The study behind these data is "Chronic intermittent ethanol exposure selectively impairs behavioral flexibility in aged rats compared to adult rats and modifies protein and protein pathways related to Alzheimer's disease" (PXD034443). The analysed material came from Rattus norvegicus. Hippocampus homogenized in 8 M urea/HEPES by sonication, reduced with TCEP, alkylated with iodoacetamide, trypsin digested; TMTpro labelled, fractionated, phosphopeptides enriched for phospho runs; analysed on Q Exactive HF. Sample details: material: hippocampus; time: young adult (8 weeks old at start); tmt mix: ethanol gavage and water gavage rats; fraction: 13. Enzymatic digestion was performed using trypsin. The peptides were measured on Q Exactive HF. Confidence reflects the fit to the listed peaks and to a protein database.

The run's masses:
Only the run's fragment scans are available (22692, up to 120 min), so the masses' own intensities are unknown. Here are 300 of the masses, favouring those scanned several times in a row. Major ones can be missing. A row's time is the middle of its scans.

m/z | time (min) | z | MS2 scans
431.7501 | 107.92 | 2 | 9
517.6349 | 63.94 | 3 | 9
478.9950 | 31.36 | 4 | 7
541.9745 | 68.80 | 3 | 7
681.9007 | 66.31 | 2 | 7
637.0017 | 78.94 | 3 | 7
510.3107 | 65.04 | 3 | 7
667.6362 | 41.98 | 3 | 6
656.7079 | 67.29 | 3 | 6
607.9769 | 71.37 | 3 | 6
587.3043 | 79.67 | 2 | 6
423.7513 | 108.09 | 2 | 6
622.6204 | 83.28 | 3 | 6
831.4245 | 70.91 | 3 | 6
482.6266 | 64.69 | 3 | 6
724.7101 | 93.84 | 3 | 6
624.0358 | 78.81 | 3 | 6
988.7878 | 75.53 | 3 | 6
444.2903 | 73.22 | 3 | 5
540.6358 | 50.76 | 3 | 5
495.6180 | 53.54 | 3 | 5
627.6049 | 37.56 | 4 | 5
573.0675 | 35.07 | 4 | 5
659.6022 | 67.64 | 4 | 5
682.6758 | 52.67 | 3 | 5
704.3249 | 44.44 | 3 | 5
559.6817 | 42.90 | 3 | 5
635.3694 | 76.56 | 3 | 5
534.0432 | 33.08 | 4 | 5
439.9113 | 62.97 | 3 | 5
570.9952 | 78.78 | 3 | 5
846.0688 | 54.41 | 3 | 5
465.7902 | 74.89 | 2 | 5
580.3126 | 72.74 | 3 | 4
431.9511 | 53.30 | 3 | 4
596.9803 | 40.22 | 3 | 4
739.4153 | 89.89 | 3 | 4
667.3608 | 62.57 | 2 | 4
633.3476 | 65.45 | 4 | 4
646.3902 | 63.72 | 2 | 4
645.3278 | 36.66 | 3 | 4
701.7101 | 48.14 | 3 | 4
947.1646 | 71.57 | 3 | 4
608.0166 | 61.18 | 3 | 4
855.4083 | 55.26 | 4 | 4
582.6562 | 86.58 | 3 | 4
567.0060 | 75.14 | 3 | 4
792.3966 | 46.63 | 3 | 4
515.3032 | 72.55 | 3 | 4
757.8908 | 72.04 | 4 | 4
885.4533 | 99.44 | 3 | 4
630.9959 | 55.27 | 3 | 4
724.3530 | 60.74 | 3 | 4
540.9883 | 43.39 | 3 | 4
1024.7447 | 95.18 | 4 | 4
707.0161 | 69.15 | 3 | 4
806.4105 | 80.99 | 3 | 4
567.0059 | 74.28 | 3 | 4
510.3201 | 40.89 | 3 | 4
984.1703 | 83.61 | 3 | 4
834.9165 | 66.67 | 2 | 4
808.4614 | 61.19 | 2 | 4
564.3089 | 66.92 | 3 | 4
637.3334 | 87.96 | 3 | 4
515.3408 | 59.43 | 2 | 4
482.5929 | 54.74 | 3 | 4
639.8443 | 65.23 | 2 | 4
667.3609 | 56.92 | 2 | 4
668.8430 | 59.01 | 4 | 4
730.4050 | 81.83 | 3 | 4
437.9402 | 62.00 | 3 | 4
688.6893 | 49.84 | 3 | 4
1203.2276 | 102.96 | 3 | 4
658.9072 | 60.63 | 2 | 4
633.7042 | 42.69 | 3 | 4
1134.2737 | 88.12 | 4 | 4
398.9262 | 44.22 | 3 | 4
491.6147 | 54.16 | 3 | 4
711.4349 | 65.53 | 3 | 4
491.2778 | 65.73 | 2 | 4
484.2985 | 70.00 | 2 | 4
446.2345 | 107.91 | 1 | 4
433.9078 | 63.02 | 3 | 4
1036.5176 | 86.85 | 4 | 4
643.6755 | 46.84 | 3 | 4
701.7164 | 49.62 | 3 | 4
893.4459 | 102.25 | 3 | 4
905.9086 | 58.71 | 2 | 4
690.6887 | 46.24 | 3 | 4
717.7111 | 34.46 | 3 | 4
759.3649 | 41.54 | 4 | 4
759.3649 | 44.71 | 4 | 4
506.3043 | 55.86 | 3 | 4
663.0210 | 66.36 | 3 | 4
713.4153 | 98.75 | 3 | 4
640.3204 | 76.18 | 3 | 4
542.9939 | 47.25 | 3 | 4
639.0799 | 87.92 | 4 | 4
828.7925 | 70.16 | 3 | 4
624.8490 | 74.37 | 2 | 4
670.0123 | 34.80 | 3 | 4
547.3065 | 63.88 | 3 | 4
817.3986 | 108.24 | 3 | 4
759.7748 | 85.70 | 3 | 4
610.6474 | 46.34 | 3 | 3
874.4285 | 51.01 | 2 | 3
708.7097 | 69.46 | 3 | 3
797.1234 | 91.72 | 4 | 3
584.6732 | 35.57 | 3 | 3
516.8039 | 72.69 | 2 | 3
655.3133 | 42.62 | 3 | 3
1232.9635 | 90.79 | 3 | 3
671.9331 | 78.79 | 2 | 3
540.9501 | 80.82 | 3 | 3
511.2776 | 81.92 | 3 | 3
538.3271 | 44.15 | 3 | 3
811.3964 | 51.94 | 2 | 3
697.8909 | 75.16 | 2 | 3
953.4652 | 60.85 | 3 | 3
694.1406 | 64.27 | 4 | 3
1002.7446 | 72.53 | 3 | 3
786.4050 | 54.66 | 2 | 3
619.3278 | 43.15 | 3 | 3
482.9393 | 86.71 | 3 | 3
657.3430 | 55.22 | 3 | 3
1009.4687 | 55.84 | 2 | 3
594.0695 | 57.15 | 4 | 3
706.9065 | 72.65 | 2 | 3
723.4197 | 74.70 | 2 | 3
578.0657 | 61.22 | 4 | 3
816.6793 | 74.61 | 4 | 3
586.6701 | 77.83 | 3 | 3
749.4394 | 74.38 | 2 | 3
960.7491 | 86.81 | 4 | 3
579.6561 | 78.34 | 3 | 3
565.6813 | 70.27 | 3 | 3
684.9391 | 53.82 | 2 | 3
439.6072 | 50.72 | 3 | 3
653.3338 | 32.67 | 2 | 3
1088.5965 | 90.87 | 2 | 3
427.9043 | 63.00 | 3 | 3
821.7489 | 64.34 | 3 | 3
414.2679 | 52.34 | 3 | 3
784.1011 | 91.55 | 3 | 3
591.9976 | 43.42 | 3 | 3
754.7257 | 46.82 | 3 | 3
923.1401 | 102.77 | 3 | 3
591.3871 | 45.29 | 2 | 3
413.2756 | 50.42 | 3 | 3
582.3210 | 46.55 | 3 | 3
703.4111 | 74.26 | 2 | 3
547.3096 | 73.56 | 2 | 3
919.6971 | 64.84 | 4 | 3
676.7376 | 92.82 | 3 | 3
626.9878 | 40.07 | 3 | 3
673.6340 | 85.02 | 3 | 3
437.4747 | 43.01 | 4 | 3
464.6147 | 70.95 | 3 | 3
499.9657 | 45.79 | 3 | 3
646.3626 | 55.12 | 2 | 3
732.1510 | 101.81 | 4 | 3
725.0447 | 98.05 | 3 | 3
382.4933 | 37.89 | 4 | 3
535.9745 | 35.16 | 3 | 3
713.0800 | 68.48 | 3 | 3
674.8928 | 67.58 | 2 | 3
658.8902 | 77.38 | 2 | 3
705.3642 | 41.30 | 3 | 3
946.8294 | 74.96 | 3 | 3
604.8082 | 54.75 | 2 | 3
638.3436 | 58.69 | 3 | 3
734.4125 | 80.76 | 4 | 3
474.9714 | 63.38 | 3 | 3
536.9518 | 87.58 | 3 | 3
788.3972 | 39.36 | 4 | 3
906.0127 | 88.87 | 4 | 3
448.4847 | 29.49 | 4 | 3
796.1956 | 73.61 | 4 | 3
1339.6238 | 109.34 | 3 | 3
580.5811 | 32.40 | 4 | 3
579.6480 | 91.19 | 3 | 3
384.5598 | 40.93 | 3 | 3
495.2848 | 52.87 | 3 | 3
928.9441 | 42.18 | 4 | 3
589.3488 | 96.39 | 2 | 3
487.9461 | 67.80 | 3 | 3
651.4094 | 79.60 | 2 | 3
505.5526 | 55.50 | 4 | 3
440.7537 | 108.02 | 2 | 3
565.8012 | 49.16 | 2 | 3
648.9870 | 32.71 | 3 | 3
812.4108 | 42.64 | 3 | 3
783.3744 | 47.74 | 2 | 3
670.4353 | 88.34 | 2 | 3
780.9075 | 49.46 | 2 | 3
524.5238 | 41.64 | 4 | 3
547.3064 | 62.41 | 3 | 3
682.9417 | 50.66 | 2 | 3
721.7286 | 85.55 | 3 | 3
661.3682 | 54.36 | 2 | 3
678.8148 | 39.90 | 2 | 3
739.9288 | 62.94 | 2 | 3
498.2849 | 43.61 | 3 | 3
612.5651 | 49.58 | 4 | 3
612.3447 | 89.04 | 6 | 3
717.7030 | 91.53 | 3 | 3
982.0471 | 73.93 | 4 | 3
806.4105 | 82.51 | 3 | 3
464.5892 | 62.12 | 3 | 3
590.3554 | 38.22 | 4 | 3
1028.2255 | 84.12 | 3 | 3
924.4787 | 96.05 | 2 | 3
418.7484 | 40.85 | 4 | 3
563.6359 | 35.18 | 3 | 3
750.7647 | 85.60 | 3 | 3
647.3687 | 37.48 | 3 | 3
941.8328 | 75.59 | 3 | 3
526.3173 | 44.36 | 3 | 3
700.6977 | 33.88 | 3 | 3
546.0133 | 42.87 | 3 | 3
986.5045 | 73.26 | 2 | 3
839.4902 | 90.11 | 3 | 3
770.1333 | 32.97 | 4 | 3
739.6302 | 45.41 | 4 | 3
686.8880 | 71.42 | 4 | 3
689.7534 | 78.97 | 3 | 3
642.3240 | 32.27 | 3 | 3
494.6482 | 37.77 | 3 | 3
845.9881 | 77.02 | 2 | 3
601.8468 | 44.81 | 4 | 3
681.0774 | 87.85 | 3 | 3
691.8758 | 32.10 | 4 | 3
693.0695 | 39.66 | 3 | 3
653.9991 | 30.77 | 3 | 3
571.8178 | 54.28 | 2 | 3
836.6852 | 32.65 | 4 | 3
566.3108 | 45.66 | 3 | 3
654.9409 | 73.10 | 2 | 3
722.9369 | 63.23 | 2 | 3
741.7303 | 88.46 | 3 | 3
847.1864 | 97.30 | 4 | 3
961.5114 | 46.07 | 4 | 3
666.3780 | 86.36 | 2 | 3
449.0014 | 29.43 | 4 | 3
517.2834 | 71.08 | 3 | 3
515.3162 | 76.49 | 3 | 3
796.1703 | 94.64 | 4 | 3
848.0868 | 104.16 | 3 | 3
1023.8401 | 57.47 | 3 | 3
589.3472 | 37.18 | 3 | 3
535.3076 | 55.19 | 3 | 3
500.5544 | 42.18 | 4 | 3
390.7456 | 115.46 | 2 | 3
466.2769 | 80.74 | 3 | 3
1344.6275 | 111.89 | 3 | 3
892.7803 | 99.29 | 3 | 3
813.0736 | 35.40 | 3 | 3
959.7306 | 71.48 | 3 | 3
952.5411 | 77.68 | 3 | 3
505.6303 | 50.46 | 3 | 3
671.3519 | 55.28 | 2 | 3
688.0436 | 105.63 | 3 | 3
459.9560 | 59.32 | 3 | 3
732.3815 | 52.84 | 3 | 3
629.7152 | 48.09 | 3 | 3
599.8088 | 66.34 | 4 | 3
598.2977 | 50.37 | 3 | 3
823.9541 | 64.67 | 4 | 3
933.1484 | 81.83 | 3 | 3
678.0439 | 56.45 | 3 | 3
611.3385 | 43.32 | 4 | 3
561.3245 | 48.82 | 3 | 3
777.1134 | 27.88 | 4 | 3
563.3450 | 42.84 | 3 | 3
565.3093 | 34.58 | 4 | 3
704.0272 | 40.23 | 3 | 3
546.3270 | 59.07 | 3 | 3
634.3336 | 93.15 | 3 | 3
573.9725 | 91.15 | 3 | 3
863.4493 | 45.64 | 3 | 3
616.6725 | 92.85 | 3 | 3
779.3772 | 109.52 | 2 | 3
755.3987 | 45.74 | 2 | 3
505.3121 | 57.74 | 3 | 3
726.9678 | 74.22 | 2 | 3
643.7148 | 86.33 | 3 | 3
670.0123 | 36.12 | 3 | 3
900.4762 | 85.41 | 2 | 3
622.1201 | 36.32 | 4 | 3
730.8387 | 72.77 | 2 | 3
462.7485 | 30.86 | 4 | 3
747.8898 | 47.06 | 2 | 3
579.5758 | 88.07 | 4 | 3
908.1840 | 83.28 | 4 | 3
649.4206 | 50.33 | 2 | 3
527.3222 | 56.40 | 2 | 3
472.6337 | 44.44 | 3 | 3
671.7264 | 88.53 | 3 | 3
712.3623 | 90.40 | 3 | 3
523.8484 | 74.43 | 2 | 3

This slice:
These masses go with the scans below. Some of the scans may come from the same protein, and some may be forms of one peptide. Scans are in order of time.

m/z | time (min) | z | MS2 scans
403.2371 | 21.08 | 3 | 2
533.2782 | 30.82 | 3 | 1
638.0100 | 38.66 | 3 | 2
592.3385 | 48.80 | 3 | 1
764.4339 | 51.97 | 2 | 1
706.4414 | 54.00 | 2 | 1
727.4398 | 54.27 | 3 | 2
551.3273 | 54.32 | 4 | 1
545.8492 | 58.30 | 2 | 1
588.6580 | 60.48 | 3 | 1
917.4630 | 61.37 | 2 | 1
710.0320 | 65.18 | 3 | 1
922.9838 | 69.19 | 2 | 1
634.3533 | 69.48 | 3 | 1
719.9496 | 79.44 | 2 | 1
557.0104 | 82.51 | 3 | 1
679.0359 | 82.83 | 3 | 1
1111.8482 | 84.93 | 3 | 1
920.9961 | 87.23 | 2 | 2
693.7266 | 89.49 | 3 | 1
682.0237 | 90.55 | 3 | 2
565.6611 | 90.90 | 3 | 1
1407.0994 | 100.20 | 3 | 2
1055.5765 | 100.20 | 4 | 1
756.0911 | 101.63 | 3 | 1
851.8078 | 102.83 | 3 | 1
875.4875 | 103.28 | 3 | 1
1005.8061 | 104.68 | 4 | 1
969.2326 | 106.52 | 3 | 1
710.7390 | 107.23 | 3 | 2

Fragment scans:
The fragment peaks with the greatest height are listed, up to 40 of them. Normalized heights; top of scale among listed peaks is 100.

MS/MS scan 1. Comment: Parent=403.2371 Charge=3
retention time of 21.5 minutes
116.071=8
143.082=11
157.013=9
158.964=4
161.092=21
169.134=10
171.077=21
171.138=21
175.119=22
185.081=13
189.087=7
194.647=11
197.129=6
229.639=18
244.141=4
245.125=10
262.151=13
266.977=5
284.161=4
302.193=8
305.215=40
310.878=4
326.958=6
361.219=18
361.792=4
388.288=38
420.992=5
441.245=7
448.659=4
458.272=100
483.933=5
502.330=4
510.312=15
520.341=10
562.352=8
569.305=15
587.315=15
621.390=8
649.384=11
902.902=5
Top hit: (tmtpro)-AVSSTPVSR
Posterior probability: 40%
Other possibilities: (tmtpro)-AVSSPTVSR (35%)
These differ by one swap of neighbours.
Fragment ions (top candidate):
  175.119 y1
  229.639 y4^2
  244.141 y2-H2O
  245.125 y2-NH3
  262.151 y2
  284.161 PVS internal
  305.215 intact tag
  361.219 y3
  441.245 y4-NH3
  458.272 y4
  562.352 b3
  621.390 a4
  649.384 b4

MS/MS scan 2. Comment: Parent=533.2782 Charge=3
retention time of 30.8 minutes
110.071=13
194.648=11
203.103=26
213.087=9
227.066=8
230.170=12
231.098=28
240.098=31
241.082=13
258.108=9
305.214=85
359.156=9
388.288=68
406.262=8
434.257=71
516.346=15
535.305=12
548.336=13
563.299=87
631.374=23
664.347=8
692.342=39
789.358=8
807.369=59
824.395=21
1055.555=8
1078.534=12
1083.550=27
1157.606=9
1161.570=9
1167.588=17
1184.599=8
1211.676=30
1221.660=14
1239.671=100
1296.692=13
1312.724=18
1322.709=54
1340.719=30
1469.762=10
Top hit: unknown

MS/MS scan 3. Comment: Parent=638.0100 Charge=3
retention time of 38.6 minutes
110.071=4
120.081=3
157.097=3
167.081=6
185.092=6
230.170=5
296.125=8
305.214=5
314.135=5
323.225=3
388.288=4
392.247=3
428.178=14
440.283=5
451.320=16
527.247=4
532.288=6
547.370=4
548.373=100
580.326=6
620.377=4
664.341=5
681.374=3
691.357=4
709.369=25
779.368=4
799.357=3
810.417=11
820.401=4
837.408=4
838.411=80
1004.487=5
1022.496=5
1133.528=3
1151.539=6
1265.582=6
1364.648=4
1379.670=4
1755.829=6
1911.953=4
Top hit: (tmtpro)-SSTEEPSENVPK(tmtpro)
Posterior probability: 99%
Fragment ions:
  157.097 PS-CO internal
  167.081 PS-H2O internal
  185.092 PS internal
  296.125 EPS-H2O internal
  305.214 intact tag
  314.135 EPS internal
  392.247 b1
  428.178 PSEN internal
  451.320 y1
  527.247 PSENV internal
  548.373 y2
  580.326 b3
  681.374 a4
  691.357 b4-H2O
  709.369 b4
  810.417 a5
  820.401 b5-H2O
  838.411 b5
  1004.487 b7-H2O
  1022.496 b7
  1133.528 b8-H2O
  1151.539 b8
  1265.582 b9
  1364.648 b10

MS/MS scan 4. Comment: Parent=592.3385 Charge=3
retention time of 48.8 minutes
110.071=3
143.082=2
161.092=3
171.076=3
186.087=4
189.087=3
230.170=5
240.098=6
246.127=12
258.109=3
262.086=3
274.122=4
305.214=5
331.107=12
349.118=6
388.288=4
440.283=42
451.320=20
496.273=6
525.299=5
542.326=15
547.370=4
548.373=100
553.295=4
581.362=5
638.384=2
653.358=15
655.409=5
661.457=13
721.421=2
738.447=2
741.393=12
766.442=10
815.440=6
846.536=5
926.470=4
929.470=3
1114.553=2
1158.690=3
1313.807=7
Top hit: (tmtpro)-STC(cam)LYGQLPK(tmtpro)
Posterior probability: 90%
Fragment ions:
  305.214 intact tag
  451.320 y1
  548.373 y2
  661.457 y3
  846.536 y5
  929.470 b5
  1114.553 b7

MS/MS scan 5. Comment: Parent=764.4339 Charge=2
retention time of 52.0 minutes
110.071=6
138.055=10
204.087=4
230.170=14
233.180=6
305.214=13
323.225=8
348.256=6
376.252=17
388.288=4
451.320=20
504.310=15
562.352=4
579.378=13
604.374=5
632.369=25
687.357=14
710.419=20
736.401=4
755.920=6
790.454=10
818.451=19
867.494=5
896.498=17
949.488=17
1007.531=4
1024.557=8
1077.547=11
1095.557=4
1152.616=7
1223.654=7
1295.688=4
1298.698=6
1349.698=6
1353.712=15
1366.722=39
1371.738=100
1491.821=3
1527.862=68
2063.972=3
Top hit: (tmtpro)-AQQWMQK(tmtpro)
Posterior probability: 99%
Fragment ions:
  305.214 intact tag
  348.256 a1
  376.252 b1
  451.320 y1
  504.310 b2
  562.352 y2-NH3
  579.378 y2
  604.374 a3
  632.369 b3
  710.419 y3
  755.920 precursor-NH3^2
  790.454 a4
  818.451 b4
  896.498 y4
  949.488 b5
  1007.531 y5-NH3
  1024.557 y5
  1077.547 b6
  1152.616 y6
  1527.862 precursor

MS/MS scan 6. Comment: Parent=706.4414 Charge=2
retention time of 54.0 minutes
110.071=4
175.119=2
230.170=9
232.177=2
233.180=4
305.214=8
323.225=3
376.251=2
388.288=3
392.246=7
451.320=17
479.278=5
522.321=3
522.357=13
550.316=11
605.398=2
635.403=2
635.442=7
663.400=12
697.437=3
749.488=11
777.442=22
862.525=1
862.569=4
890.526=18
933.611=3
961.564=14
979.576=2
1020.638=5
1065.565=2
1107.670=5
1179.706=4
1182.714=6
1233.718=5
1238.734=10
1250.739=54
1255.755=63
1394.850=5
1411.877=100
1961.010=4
Top hit: (tmtpro)-SSALNLAK(tmtpro)
Posterior probability: 99%
Fragment ions:
  305.214 intact tag
  392.246 b1
  451.320 y1
  479.278 b2
  522.321 a3
  522.357 y2
  550.316 b3
  635.403 a4
  635.442 y3
  663.400 b4
  697.437 precursor-H2O^2
  749.488 y4
  777.442 b5
  862.569 y5
  890.526 b6
  933.611 y6
  961.564 b7
  1020.638 y7
  1411.877 precursor

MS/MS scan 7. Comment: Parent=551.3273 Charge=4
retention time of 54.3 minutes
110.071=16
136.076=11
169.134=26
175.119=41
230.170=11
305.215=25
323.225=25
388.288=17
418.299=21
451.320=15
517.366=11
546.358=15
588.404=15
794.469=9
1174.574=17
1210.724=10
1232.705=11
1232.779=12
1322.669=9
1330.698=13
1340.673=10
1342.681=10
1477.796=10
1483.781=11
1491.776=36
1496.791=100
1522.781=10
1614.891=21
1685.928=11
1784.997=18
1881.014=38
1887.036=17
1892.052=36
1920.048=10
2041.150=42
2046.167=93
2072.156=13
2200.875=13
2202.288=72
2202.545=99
Top hit: (tmtpro)-IVAPIGDSPK(tmtpro)PPPQR and a sodium ion in place of a proton (+21.982 Da), position not fixed by the fragments
Posterior probability: 40%
Fragment ions:
  175.119 y1
  305.215 intact tag
  418.299 b1
  517.366 b2
  588.404 b3
  1210.724 y8
  1330.698 y9-NH3
  1614.891 y12
  1685.928 y13
  1784.997 y14
  2202.288 precursor

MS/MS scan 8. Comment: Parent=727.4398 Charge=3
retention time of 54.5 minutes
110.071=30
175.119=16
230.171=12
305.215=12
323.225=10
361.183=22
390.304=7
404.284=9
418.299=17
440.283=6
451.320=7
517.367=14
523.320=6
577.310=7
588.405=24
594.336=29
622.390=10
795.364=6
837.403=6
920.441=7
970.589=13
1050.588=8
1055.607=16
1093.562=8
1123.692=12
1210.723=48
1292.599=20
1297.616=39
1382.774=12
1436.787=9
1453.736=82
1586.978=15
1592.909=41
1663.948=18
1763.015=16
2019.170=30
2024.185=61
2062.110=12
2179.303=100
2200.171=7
Top hit: (tmtpro)-IVAPIGDSPK(tmtpro)PPPQR
Posterior probability: 99%
Fragment ions:
  175.119 y1
  305.215 intact tag
  390.304 a1
  418.299 b1
  517.367 b2
  577.310 y5-NH3
  588.405 b3
  594.336 y5
  970.589 b7
  1123.692 y7
  1210.723 y8
  1382.774 y10
  1586.978 b10
  1592.909 y12
  1663.948 y13
  1763.015 y14

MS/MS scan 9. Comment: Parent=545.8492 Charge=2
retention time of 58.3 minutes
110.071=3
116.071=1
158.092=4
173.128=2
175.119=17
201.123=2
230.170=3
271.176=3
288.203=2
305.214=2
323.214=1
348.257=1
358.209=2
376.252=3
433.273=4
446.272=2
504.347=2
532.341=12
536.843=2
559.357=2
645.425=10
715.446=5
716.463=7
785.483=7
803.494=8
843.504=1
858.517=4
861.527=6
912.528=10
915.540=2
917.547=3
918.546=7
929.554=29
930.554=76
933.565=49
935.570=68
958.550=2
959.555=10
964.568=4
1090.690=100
Top hit: (tmtpro)-AGVLASLR
Posterior probability: 99%
Fragment ions:
  158.092 y1-NH3
  175.119 y1
  271.176 y2-NH3
  288.203 y2
  305.214 intact tag
  348.257 a1
  358.209 y3-NH3
  376.252 b1
  433.273 b2
  446.272 y4
  504.347 a3
  532.341 b3
  536.843 precursor-H2O^2
  559.357 y5
  645.425 b4
  715.446 y7
  716.463 b5
  785.483 b6-H2O
  803.494 b6
  1090.690 precursor

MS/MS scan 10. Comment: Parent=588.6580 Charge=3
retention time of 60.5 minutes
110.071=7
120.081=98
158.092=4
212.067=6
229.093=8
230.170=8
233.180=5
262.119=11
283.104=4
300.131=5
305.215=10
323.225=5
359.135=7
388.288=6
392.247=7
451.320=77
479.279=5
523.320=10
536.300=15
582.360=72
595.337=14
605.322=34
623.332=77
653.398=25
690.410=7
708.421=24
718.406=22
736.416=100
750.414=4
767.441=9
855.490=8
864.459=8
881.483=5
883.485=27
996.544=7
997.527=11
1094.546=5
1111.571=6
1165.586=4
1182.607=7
Top hit: (tmtpro)-SSGSLFNNAMK(tmtpro)
Posterior probability: 99%
Fragment ions:
  120.081 imm(F)
  229.093 NN internal
  262.119 FN internal
  300.131 NNA internal
  305.215 intact tag
  392.247 b1
  451.320 y1
  479.279 b2
  536.300 b3
  582.360 y2
  595.337 a4
  605.322 b4-H2O
  623.332 b4
  653.398 y3
  708.421 a5
  718.406 b5-H2O
  736.416 b5
  750.414 y4-NH3
  767.441 y4
  855.490 a6
  864.459 y5-NH3
  881.483 y5
  883.485 b6
  997.527 b7
  1094.546 b8-NH3
  1111.571 b8
  1165.586 b9-NH3
  1182.607 b9

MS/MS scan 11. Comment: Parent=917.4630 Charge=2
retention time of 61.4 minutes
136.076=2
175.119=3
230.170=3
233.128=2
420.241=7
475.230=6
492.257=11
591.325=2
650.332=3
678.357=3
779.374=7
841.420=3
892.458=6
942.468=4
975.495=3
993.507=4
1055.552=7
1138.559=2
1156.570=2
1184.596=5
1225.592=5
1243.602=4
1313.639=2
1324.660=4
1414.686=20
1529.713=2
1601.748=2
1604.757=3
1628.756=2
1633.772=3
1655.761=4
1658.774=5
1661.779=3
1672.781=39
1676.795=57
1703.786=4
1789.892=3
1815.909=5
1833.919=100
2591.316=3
Top hit: (tmtpro)-DTEELTYSVPYGR
Posterior probability: 99%
Fragment ions:
  136.076 imm(Y)
  175.119 y1
  420.241 b1
  475.230 y4-NH3
  492.257 y4
  591.325 y5
  650.332 b3
  678.357 y6
  779.374 b4
  841.420 y7
  892.458 b5
  942.468 y8
  975.495 b6-H2O
  993.507 b6
  1055.552 y9
  1138.559 b7-H2O
  1156.570 b7
  1184.596 y10
  1225.592 b8-H2O
  1243.602 b8
  1313.639 y11
  1324.660 b9-H2O
  1414.686 y12
  1833.919 precursor

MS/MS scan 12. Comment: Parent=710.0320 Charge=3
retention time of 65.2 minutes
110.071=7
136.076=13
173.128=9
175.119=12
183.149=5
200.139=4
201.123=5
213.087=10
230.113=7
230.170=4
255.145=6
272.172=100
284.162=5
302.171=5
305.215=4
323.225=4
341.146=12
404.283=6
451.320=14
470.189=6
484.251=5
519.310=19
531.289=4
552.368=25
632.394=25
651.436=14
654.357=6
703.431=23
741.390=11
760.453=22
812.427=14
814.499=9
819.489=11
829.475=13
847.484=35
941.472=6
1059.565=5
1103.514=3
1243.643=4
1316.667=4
Top hit: (tmtpro)-VDLAGSPDQEASGLPDPR
Posterior probability: 99%
Fragment ions:
  175.119 y1
  213.087 PD internal
  255.145 y2-NH3
  272.172 y2
  305.215 intact tag
  341.146 PDQ internal
  404.283 b1
  470.189 PDQE internal
  484.251 y4
  519.310 b2
  632.394 b3
  654.357 y6
  703.431 b4
  741.390 y7
  760.453 b5
  812.427 y8
  819.489 a6
  829.475 b6-H2O
  847.484 b6
  941.472 y9
  1059.565 b8
  1316.667 b10

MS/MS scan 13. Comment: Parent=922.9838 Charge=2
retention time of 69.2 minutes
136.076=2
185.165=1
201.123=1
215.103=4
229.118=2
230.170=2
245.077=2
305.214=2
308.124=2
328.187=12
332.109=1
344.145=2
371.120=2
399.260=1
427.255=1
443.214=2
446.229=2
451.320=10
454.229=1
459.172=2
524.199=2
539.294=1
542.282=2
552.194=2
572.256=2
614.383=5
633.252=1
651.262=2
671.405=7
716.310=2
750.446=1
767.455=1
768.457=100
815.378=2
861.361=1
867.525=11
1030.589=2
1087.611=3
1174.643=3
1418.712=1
Top hit: VDLVDESGYVPGYK(tmtpro)
Posterior probability: 99%
Fragment ions:
  136.076 imm(Y)
  201.123 DL-CO internal
  215.103 b2
  229.118 DL internal
  245.077 DE internal
  305.214 intact tag
  308.124 SGY internal
  328.187 b3
  332.109 DES internal
  344.145 VDE internal
  399.260 a4
  427.255 b4
  443.214 DLVD internal
  451.320 y1
  542.282 b5
  614.383 y2
  671.405 y3
  750.446 y4-H2O
  768.457 y4
  815.378 b8
  867.525 y5
  1030.589 y6
  1087.611 y7
  1174.643 y8
  1418.712 y10

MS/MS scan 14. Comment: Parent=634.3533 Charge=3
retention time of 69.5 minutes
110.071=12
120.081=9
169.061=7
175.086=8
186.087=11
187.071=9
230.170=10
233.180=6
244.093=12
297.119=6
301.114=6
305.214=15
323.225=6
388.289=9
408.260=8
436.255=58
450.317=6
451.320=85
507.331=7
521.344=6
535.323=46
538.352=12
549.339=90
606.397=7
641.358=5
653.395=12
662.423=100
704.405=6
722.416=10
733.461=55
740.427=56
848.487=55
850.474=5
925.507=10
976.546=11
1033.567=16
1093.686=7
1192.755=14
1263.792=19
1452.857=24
Top hit: (tmtpro)-MLLADQGQSW(ox)K(tmtpro)
Posterior probability: 90%
Fragment ions:
  186.087 QG internal
  187.071 AD internal
  244.093 DQ internal
  301.114 DQG internal
  305.214 intact tag
  408.260 a1
  436.255 b1
  451.320 y1
  521.344 a2
  549.339 b2
  653.395 y2
  662.423 b3
  722.416 y3-H2O
  733.461 b4
  740.427 y3
  848.487 b5
  850.474 y4-H2O
  925.507 y5
  976.546 b6
  1033.567 b7

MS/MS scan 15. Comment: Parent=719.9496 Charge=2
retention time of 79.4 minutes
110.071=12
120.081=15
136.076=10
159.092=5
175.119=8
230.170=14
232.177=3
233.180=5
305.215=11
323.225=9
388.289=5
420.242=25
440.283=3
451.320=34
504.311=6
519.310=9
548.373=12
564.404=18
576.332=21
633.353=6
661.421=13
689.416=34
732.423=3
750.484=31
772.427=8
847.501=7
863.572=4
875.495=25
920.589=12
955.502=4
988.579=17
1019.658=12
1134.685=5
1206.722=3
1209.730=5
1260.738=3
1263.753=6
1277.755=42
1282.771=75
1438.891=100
Top hit: (tmtpro)-DVGIWLK(tmtpro)
Posterior probability: 99%
Fragment ions:
  159.092 imm(W)
  305.215 intact tag
  420.242 b1
  451.320 y1
  519.310 b2
  564.404 y2
  576.332 b3
  661.421 a4
  689.416 b4
  750.484 y3
  847.501 a5
  863.572 y4
  875.495 b5
  920.589 y5
  988.579 b6
  1019.658 y6
  1438.891 precursor

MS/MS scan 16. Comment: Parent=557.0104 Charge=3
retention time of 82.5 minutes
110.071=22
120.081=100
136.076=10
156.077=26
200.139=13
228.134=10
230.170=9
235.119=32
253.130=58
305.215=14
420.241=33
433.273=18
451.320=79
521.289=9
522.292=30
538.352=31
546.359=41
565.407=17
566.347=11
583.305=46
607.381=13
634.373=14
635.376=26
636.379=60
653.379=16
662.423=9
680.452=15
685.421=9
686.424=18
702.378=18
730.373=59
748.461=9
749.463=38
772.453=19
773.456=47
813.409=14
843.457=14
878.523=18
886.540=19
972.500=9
Top hit: (tmtpro)-QLPEIVFSK(tmtpro)
Posterior probability: 99%
Fragment ions:
  120.081 imm(F)
  305.215 intact tag
  433.273 b1
  451.320 y1
  538.352 y2
  546.359 b2
  685.421 y3
  772.453 b4

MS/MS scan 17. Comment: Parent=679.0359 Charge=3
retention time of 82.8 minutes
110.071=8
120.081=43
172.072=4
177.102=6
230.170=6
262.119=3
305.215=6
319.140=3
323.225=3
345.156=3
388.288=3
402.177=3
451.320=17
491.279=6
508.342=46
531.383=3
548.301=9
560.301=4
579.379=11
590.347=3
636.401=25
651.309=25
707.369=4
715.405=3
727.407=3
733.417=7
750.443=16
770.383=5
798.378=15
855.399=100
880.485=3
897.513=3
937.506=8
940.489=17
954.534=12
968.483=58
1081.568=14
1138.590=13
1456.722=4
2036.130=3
Top hit: (tmtpro)-GEC(cam)FGLLGFNGAGK(tmtpro)
Posterior probability: 99%
Fragment ions:
  120.081 imm(F)
  172.072 NG internal
  262.119 FN internal
  305.215 intact tag
  319.140 GFN internal
  451.320 y1
  491.279 b2
  508.342 y2
  579.379 y3
  636.401 y4
  651.309 b3
  733.417 y5-NH3
  750.443 y5
  770.383 a4
  798.378 b4
  855.399 b5
  880.485 y6-NH3
  897.513 y6
  937.506 y7-NH3
  940.489 a6
  954.534 y7
  968.483 b6
  1081.568 b7
  1138.590 b8
  1456.722 b11

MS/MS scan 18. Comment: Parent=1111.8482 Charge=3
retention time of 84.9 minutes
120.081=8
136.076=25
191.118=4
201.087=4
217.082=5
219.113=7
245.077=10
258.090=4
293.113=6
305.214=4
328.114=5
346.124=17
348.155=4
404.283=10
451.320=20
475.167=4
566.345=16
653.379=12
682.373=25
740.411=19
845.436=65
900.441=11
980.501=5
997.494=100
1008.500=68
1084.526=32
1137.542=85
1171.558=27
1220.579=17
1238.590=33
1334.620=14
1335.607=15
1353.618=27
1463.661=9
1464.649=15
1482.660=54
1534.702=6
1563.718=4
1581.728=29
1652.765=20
Top hit: (tmtpro)-VYDYYETDEVAFAEYSSPC(cam)SSDK(tmtpro)
Posterior probability: 99%
Fragment ions:
  120.081 imm(F)
  136.076 imm(Y)
  191.118 AF-CO internal
  201.087 AE internal
  217.082 TD internal
  219.113 AF internal
  245.077 DE internal
  258.090 PC(cam) internal
  293.113 YE internal
  305.214 intact tag
  328.114 ETD-H2O internal
  346.124 ETD internal
  348.155 FAE internal
  404.283 b1
  451.320 y1
  475.167 ETDE internal
  566.345 y2
  653.379 y3
  682.373 b3
  740.411 y4
  845.436 b4
  900.441 y5
  980.501 a5
  997.494 y6
  1008.500 b5
  1084.526 y7
  1137.542 b6
  1171.558 y8
  1220.579 b7-H2O
  1238.590 b7
  1334.620 y9
  1335.607 b8-H2O
  1353.618 b8
  1463.661 y10
  1464.649 b9-H2O
  1482.660 b9
  1534.702 y11
  1563.718 b10-H2O
  1581.728 b10
  1652.765 b11

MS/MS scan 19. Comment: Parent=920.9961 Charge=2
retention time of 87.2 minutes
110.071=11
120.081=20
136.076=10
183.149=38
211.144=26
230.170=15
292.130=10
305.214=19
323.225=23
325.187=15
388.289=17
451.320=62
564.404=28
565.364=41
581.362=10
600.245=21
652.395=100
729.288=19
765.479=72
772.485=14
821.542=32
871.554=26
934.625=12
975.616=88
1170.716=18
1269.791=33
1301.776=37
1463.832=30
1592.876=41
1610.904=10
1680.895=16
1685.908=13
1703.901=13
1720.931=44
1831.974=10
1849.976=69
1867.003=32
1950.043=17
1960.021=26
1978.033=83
Top hit: SGFIEEDELGSILK(tmtpro)
Posterior probability: 85%
Fragment ions:
  120.081 imm(F)
  292.130 b3
  305.214 intact tag
  451.320 y1
  564.404 y2
  821.542 y5
  934.625 y6

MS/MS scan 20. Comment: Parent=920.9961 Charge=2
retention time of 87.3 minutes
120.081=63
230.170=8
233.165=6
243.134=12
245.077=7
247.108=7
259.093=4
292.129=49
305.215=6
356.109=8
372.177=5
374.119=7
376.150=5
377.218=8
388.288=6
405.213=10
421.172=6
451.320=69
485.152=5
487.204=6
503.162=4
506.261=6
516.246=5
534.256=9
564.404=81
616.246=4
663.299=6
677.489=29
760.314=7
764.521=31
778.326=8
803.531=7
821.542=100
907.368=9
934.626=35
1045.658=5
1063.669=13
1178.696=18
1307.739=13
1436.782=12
The same precursor as scan 19 and at about the same time. Shared peaks include scan 19's b3, y1, y2, y5 and y6.
Top hit: SGFIEEDELGSILK(tmtpro)
Posterior probability: 99%
Fragment ions:
  120.081 imm(F)
  243.134 IE internal
  245.077 ED internal
  259.093 EE internal
  292.129 b3
  305.215 intact tag
  356.109 EED-H2O internal
  372.177 IEE internal
  374.119 EED internal
  377.218 a4
  405.213 b4
  451.320 y1
  487.204 IEED internal
  503.162 EEDE internal
  506.261 a5
  516.246 b5-H2O
  534.256 b5
  564.404 y2
  663.299 b6
  677.489 y3
  760.314 b7-H2O
  764.521 y4
  778.326 b7
  803.531 y5-H2O
  821.542 y5
  907.368 b8
  934.626 y6
  1045.658 y7-H2O
  1063.669 y7
  1178.696 y8
  1307.739 y9
  1436.782 y10

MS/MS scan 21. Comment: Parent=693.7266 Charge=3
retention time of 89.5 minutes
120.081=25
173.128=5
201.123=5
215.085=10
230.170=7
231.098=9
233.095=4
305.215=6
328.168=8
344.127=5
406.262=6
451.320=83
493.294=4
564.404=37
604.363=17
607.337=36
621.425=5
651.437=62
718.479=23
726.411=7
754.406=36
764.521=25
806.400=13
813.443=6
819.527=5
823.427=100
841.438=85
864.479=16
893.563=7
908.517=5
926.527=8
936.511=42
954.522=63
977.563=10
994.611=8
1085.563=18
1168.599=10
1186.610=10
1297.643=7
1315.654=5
Top hit: (tmtpro)-TSNFSLMTELSIK(tmtpro)
Posterior probability: 99%
Fragment ions:
  120.081 imm(F)
  173.128 SL-CO internal
  201.123 SL internal
  215.085 MT-H2O internal
  231.098 TE internal
  233.095 MT internal
  305.215 intact tag
  406.262 b1
  451.320 y1
  493.294 b2
  564.404 y2
  607.337 b3
  651.437 y3
  726.411 a4
  754.406 b4
  764.521 y4
  813.443 a5
  823.427 b5-H2O
  841.438 b5
  893.563 y5
  926.527 a6
  936.511 b6-H2O
  954.522 b6
  994.611 y6
  1085.563 b7
  1168.599 b8-H2O
  1186.610 b8
  1297.643 b9-H2O
  1315.654 b9

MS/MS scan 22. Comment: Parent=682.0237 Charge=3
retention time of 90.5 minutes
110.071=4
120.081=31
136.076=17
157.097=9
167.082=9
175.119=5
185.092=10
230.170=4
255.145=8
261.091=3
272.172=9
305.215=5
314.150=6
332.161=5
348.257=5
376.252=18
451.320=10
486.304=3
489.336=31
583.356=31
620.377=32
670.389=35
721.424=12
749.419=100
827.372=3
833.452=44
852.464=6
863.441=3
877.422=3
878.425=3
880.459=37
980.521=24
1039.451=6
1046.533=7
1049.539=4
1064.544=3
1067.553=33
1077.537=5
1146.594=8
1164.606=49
Top hit: (tmtpro)-AIMEMPSFYSPTLPR
Posterior probability: 99%
Fragment ions:
  120.081 imm(F)
  136.076 imm(Y)
  157.097 PS-CO internal
  167.082 PS-H2O internal
  175.119 y1
  185.092 PS internal
  255.145 y2-NH3
  261.091 ME internal
  272.172 y2
  305.215 intact tag
  314.150 PSF-H2O internal
  332.161 PSF internal
  348.257 a1
  376.252 b1
  486.304 y4
  489.336 b2
  583.356 y5
  620.377 b3
  670.389 y6
  721.424 a4
  749.419 b4
  833.452 y7
  852.464 a5
  880.459 b5
  980.521 y8
  1046.533 b7-H2O
  1049.539 y9-H2O
  1064.544 b7
  1067.553 y9
  1146.594 y10-H2O
  1164.606 y10

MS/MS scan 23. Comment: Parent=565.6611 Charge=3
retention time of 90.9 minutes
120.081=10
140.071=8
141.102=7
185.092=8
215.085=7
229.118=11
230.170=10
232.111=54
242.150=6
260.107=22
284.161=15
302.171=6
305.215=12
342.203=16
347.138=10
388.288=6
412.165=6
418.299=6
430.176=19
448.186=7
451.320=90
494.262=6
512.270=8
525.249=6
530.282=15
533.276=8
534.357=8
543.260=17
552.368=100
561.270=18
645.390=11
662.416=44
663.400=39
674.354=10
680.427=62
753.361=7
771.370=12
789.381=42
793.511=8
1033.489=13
Top hit: C(cam)VSTLLDLIQTK(tmtpro)
Posterior probability: 99%
Fragment ions:
  229.118 LD internal
  232.111 a2
  242.150 IQ internal
  260.107 b2
  284.161 STL-H2O internal
  302.171 STL internal
  305.215 intact tag
  342.203 LLD internal
  347.138 b3
  430.176 b4-H2O
  448.186 b4
  451.320 y1
  533.276 a5
  534.357 y2-H2O
  543.260 b5-H2O
  552.368 y2
  561.270 b5
  662.416 y3-H2O
  663.400 y3-NH3
  674.354 b6
  680.427 y3
  771.370 b7-H2O
  789.381 b7
  793.511 y4

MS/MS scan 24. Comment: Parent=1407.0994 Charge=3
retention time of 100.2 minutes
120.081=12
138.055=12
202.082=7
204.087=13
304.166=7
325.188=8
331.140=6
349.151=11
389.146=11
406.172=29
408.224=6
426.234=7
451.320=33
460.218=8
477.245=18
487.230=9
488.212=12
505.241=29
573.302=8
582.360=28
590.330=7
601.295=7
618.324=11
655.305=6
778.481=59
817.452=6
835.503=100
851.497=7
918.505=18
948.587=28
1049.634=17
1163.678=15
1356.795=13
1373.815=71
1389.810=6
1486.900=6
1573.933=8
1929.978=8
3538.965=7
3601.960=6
Top hit: NSFGVIPSTPLAIHTPLM(ox)PNQSIDVSLPLNTLGPVMK(tmtpro)
Posterior probability: 65%
Other possibilities: NSFGVIP(ox)STPLAIHTPLMPNQSIDVSLPLNTLGPVMK(tmtpro) (5%); NSFGVIPSTP(ox)LAIHTPLMPNQSIDVSLPLNTLGPVMK(tmtpro) (5%); NSFGVIPSTPLAIHTP(ox)LMPNQSIDVSLPLNTLGPVMK(tmtpro) (5%)
The doubt is over which residue is modified.
Fragment ions (top candidate):
  120.081 imm(F)
  202.082 b2
  304.166 FGV internal
  325.188 PLN internal
  331.140 b3-H2O
  349.151 b3
  389.146 b4-NH3
  406.172 b4
  426.234 PLNT internal
  451.320 y1
  477.245 a5
  487.230 b5-H2O
  488.212 b5-NH3
  505.241 b5
  582.360 y2
  590.330 a6
  601.295 b6-NH3
  618.324 b6
  655.305 PNQSID internal
  778.481 y4
  835.503 y5
  948.587 y6
  1049.634 y7
  1163.678 y8
  1356.795 y10-NH3
  1373.815 y10
  1486.900 y11
  1573.933 y12
  3601.960 y31

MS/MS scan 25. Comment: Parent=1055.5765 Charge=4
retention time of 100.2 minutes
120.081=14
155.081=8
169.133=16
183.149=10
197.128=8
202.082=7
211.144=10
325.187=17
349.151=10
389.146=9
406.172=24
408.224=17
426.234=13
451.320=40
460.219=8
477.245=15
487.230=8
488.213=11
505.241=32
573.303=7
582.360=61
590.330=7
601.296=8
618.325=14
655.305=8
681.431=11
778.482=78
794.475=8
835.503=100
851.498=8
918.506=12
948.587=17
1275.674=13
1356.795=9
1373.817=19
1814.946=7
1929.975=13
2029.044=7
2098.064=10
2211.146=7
Top hit: NSFGVIPSTPLAIHTPLM(ox)PNQSIDVSLPLNTLGPVMK(tmtpro)
Posterior probability: 60%
Other possibilities: NSFGVIPSTPLAIHTP(ox)LMPNQSIDVSLPLNTLGPVMK(tmtpro) (5%); NSFGVIPSTPLAIHTPLMP(ox)NQSIDVSLPLNTLGPVMK(tmtpro) (5%); NSFGVIP(ox)STPLAIHTPLMPNQSIDVSLPLNTLGPVMK(tmtpro) (5%)
The doubt is over which residue is modified.
Fragment ions (top candidate):
  120.081 imm(F)
  155.081 GP internal
  169.133 PV-CO internal
  183.149 IP-CO internal
  197.128 PV internal
  202.082 b2
  211.144 IP internal
  325.187 PLN internal
  349.151 b3
  389.146 b4-NH3
  406.172 b4
  426.234 PLNT internal
  451.320 y1
  477.245 a5
  487.230 b5-H2O
  488.213 b5-NH3
  505.241 b5
  582.360 y2
  590.330 a6
  601.296 b6-NH3
  618.325 b6
  655.305 PNQSID internal
  681.431 y3
  778.482 y4
  835.503 y5
  948.587 y6
  1356.795 y10-NH3
  1373.817 y10

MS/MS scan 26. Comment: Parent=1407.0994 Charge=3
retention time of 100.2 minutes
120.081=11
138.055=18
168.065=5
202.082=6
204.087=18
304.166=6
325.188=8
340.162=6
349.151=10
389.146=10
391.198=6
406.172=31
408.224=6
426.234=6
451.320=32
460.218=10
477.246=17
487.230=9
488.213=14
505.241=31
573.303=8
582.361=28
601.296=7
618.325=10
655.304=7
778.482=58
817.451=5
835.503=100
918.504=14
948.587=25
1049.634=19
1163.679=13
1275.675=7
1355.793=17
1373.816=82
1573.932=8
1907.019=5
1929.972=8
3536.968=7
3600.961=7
Top hit: NSFGVIPSTPLAIHTPLM(ox)PNQSIDVSLPLNTLGPVMK(tmtpro)
Posterior probability: 65%
Other possibilities: NSFGVIPSTPLAIHTP(ox)LMPNQSIDVSLPLNTLGPVMK(tmtpro) (5%); NSFGVIPSTPLAIHTPLMP(ox)NQSIDVSLPLNTLGPVMK(tmtpro) (5%); NSFGVIP(ox)STPLAIHTPLMPNQSIDVSLPLNTLGPVMK(tmtpro) (5%)
The doubt is over which residue is modified.
Fragment ions (top candidate):
  120.081 imm(F)
  202.082 b2
  304.166 FGV internal
  325.188 PLN internal
  340.162 PNQ internal
  349.151 b3
  389.146 b4-NH3
  391.198 SFGV internal
  406.172 b4
  426.234 PLNT internal
  451.320 y1
  477.246 a5
  487.230 b5-H2O
  488.213 b5-NH3
  505.241 b5
  582.361 y2
  601.296 b6-NH3
  618.325 b6
  655.304 PNQSID internal
  778.482 y4
  835.503 y5
  948.587 y6
  1049.634 y7
  1163.679 y8
  1355.793 y10-H2O
  1373.816 y10
  1573.932 y12

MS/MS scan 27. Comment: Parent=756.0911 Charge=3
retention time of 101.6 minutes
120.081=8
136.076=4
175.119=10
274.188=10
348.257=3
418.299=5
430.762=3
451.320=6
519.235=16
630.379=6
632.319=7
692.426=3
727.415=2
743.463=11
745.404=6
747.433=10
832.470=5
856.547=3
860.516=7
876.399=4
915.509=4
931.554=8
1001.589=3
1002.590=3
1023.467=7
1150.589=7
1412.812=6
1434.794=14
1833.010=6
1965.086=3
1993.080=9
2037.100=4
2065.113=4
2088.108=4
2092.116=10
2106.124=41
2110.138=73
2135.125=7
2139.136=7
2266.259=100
Top hit: unidentified

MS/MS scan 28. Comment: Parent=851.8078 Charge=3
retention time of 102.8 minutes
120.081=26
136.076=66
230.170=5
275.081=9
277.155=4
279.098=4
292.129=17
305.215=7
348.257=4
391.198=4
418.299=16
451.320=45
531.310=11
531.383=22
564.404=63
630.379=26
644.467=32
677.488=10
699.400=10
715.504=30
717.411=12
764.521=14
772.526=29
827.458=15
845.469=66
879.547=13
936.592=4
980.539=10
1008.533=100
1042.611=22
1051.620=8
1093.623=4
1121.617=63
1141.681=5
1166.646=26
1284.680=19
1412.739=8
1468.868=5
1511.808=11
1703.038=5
Top hit: (tmtpro)-PEVSQYIYQVYDSILK(tmtpro)
Posterior probability: 99%
Fragment ions:
  136.076 imm(Y)
  277.155 YI internal
  279.098 YD internal
  292.129 QY internal
  305.215 intact tag
  391.198 YQV internal
  451.320 y1
  531.310 b2
  564.404 y2
  630.379 b3
  677.488 y3
  699.400 b4-H2O
  717.411 b4
  764.521 y4
  827.458 b5-H2O
  845.469 b5
  879.547 y5
  980.539 a6
  1008.533 b6
  1042.611 y6
  1093.623 a7
  1121.617 b7
  1141.681 y7
  1284.680 b8
  1412.739 b9
  1511.808 b10

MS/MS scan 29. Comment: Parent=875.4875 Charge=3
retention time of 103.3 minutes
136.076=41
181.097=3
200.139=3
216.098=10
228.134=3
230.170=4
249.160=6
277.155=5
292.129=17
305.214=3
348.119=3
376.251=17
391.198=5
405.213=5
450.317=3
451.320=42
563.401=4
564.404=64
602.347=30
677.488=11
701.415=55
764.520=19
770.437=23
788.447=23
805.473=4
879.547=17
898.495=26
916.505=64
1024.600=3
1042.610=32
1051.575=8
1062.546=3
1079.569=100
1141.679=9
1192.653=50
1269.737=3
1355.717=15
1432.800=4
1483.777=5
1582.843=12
Compared with scan 28, the neutral mass is about 71.04 Da heavier. Recurring here: scan 28's y1, y2, y3, y4, y5, y6 and y7. Shifted by that mass: scan 28's b2 to 602.347 (b3 here), b3 to 701.415 (b4 here), b4 to 788.447 (b5 here), b5 to 916.505 (b6 here), b6 to 1079.569 (b7 here).
Top hit: (tmtpro)-APEVSQYIYQVYDSILK(tmtpro)
Posterior probability: 99%
Fragment ions:
  136.076 imm(Y)
  200.139 QV-CO internal
  216.098 SQ internal
  228.134 QV internal
  249.160 YI-CO internal
  277.155 YI internal
  292.129 QY internal
  305.214 intact tag
  376.251 b1
  391.198 YQV internal
  405.213 QYI internal
  451.320 y1
  564.404 y2
  602.347 b3
  677.488 y3
  701.415 b4
  764.520 y4
  770.437 b5-H2O
  788.447 b5
  879.547 y5
  898.495 b6-H2O
  916.505 b6
  1024.600 y6-H2O
  1042.610 y6
  1051.575 a7
  1062.546 b7-NH3
  1079.569 b7
  1141.679 y7
  1192.653 b8
  1269.737 y8
  1355.717 b9
  1432.800 y9
  1483.777 b10
  1582.843 b11

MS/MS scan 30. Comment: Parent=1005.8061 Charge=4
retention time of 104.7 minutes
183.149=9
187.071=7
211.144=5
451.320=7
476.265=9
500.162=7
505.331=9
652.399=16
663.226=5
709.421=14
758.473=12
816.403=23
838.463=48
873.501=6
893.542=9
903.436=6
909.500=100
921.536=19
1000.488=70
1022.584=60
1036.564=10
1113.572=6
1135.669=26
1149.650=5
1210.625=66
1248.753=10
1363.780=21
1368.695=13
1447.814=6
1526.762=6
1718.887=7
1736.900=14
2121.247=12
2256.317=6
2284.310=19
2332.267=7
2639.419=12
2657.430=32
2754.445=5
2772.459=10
Top hit: (tmtpro)-SIFGEALLIDPLDK(tmtpro)YPLSAGTPLPSPQDLMGR
Posterior probability: 99%
Fragment ions:
  183.149 PL-CO internal
  187.071 GE internal
  211.144 PL internal
  476.265 y4
  505.331 b2
  652.399 b3
  709.421 b4
  758.473 PLDK(tmtpro) internal
  816.403 y7
  838.463 b5
  903.436 y8
  909.500 b6
  921.536 PLDK(tmtpro)Y internal
  1000.488 y9
  1022.584 b7
  1113.572 y10
  1135.669 b8
  1210.625 y11
  1248.753 b9
  1363.780 b10
  1368.695 y13
  1526.762 y15
  1718.887 y17-H2O
  1736.900 y17
  2121.247 b14
  2256.317 a15
  2284.310 b15
  2332.267 y19
  2639.419 y22-H2O
  2657.430 y22
  2754.445 y23-H2O
  2772.459 y23

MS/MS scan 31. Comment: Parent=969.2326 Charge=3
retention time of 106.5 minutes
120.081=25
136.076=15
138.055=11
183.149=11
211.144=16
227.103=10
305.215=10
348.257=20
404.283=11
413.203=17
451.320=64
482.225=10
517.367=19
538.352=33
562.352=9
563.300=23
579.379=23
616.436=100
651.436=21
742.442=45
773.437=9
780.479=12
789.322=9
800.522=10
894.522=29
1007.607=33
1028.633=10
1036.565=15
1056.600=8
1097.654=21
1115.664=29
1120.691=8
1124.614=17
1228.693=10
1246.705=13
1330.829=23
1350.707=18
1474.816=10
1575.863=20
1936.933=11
Top hit: (tmtpro)-VLVPSLDSMLDTPLIINELSK(tmtpro)
Posterior probability: 99%
Fragment ions:
  183.149 PL-CO internal
  211.144 PL internal
  305.215 intact tag
  404.283 b1
  413.203 PSLD internal
  451.320 y1
  517.367 b2
  538.352 y2
  616.436 b3
  651.436 y3
  780.479 y4
  800.522 b5
  894.522 y5
  1007.607 y6
  1028.633 b7
  1097.654 b8-H2O
  1115.664 b8
  1120.691 y7
  1228.693 b9-H2O
  1246.705 b9
  1330.829 y9
  1474.816 b11
  1575.863 b12

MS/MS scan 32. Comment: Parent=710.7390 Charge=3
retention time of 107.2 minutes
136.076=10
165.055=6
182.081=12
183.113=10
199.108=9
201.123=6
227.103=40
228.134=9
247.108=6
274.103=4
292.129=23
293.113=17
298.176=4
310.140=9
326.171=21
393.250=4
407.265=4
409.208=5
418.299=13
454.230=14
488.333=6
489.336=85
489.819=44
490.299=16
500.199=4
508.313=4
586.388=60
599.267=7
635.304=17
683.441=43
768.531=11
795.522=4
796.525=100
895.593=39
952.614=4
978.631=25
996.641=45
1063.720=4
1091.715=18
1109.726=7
Top hit: (tmtpro)-LAPPLVTLLSGEPEVQY
Posterior probability: 99%
Fragment ions:
  136.076 imm(Y)
  182.081 y1
  183.113 VT-H2O internal
  199.108 EP-CO internal
  201.123 VT internal
  227.103 EP internal
  228.134 VQ internal
  274.103 SGE internal
  292.129 y2-H2O
  293.113 y2-NH3
  310.140 y2
  326.171 PEV internal
  407.265 PPLV internal
  409.208 y3
  418.299 b1
  454.230 PEVQ internal
  489.336 b2
  508.313 PPLVT internal
  586.388 b3
  635.304 y5
  683.441 b4
  768.531 a5
  796.525 b5
  895.593 b6
  978.631 b7-H2O
  996.641 b7
  1091.715 b8-H2O
  1109.726 b8

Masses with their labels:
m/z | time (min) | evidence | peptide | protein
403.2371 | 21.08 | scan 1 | (tmtpro)-AVSSTPVSR (only a guess) | -
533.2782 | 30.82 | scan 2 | not assigned | -
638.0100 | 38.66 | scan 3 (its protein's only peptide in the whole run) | (tmtpro)-SSTEEPSENVPK(tmtpro) | Chm (rests on one peptide)
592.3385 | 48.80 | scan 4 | (tmtpro)-STC(cam)LYGQLPK(tmtpro) | Gstp1
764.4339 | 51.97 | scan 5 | (tmtpro)-AQQWMQK(tmtpro) | Sptbn4
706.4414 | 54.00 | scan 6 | (tmtpro)-SSALNLAK(tmtpro) | Adar
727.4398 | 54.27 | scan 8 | (tmtpro)-IVAPIGDSPK(tmtpro)PPPQR | Pgls
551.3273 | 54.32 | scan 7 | (tmtpro)-IVAPIGDSPK(tmtpro)PPPQR and a sodium ion in place of a proton (+21.982 Da), position not fixed by the fragments (only a guess) | Pgls, if the peptide is right
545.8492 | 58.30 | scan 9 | (tmtpro)-AGVLASLR | Sptbn4
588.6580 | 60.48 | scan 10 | (tmtpro)-SSGSLFNNAMK(tmtpro) | Mug1 (or a close relative)
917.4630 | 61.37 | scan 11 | (tmtpro)-DTEELTYSVPYGR | Mug1 (or a close relative)
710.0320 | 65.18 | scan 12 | (tmtpro)-VDLAGSPDQEASGLPDPR | Gpsm1
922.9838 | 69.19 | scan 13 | VDLVDESGYVPGYK(tmtpro) | Tppp
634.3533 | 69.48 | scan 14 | (tmtpro)-MLLADQGQSW(ox)K(tmtpro) | Gstp1
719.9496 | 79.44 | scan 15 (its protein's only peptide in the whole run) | (tmtpro)-DVGIWLK(tmtpro) | Lemd2 (rests on one peptide)
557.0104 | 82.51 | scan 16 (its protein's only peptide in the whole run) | (tmtpro)-QLPEIVFSK(tmtpro) | Gpr107 (rests on one peptide)
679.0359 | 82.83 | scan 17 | (tmtpro)-GEC(cam)FGLLGFNGAGK(tmtpro) | Abca3
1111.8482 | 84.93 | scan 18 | (tmtpro)-VYDYYETDEVAFAEYSSPC(cam)SSDK(tmtpro) | Mug1 (or a close relative)
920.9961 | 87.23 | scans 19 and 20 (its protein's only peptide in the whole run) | SGFIEEDELGSILK(tmtpro) | Pvalb (rests on one peptide)
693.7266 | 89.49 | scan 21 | (tmtpro)-TSNFSLMTELSIK(tmtpro) | Mlst8
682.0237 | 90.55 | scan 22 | (tmtpro)-AIMEMPSFYSPTLPR | Adar
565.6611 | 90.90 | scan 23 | C(cam)VSTLLDLIQTK(tmtpro) | Ap2b1 (or a close relative)
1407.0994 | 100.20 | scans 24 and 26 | NSFGVIPSTPLAIHTPLM(ox)PNQSIDVSLPLNTLGPVMK(tmtpro) (uncertain) | Ap2b1, if the peptide is right
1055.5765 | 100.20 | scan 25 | NSFGVIPSTPLAIHTPLM(ox)PNQSIDVSLPLNTLGPVMK(tmtpro) (uncertain) | Ap2b1, if the peptide is right
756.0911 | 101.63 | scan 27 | not assigned | -
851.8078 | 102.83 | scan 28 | (tmtpro)-PEVSQYIYQVYDSILK(tmtpro) | Ap2b1
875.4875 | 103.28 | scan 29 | (tmtpro)-APEVSQYIYQVYDSILK(tmtpro) | Ap2b1
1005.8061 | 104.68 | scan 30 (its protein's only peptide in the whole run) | (tmtpro)-SIFGEALLIDPLDK(tmtpro)YPLSAGTPLPSPQDLMGR | Plcb3 (rests on one peptide)
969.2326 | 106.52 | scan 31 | (tmtpro)-VLVPSLDSMLDTPLIINELSK(tmtpro) | Abca3
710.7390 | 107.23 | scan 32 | (tmtpro)-LAPPLVTLLSGEPEVQY | Ap2b1

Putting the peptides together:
- Scans 4 and 14: 2 peptides of Glutathione S-transferase P (Gstp1, P04906). These scans cover residues 20-30 and 46-55 of its 210 residues.
- Scans 5 and 9: 2 peptides of Spectrin, beta, non-erythrocytic 4 (Sptbn4, A0A0G2K677). These scans cover residues 1338-1344 and 1622-1629 of its 2609 residues.
- Scans 6 and 22: 2 peptides of Double-stranded RNA-specific adenosine deaminase (Adar, P55266). These scans cover residues 263-270 and 425-439 of its 1175 residues.
- Scans 10, 11 and 18: 3 peptides of Murinoglobulin-1 (Mug1, Q03626). These scans cover residues 650-662, 1095-1105 and 1462-1484 of its 1487 residues. Each could also come from a close relative.
- Scans 17 and 31: 2 peptides of Phospholipid-transporting ATPase ABCA3 (Abca3, A0A0G2K1Q8). These scans cover residues 1368-1388 and 1409-1422 of its 1704 residues.
- Scans 23, 28, 29 and 32: 4 peptides of AP-2 complex subunit beta (Ap2b1, P62944). These scans cover residues 284-300, 391-402 and 920-936 of its 937 residues. 1 of the peptides could also come from a close relative. Scans 24, 25 and 26 may belong here too.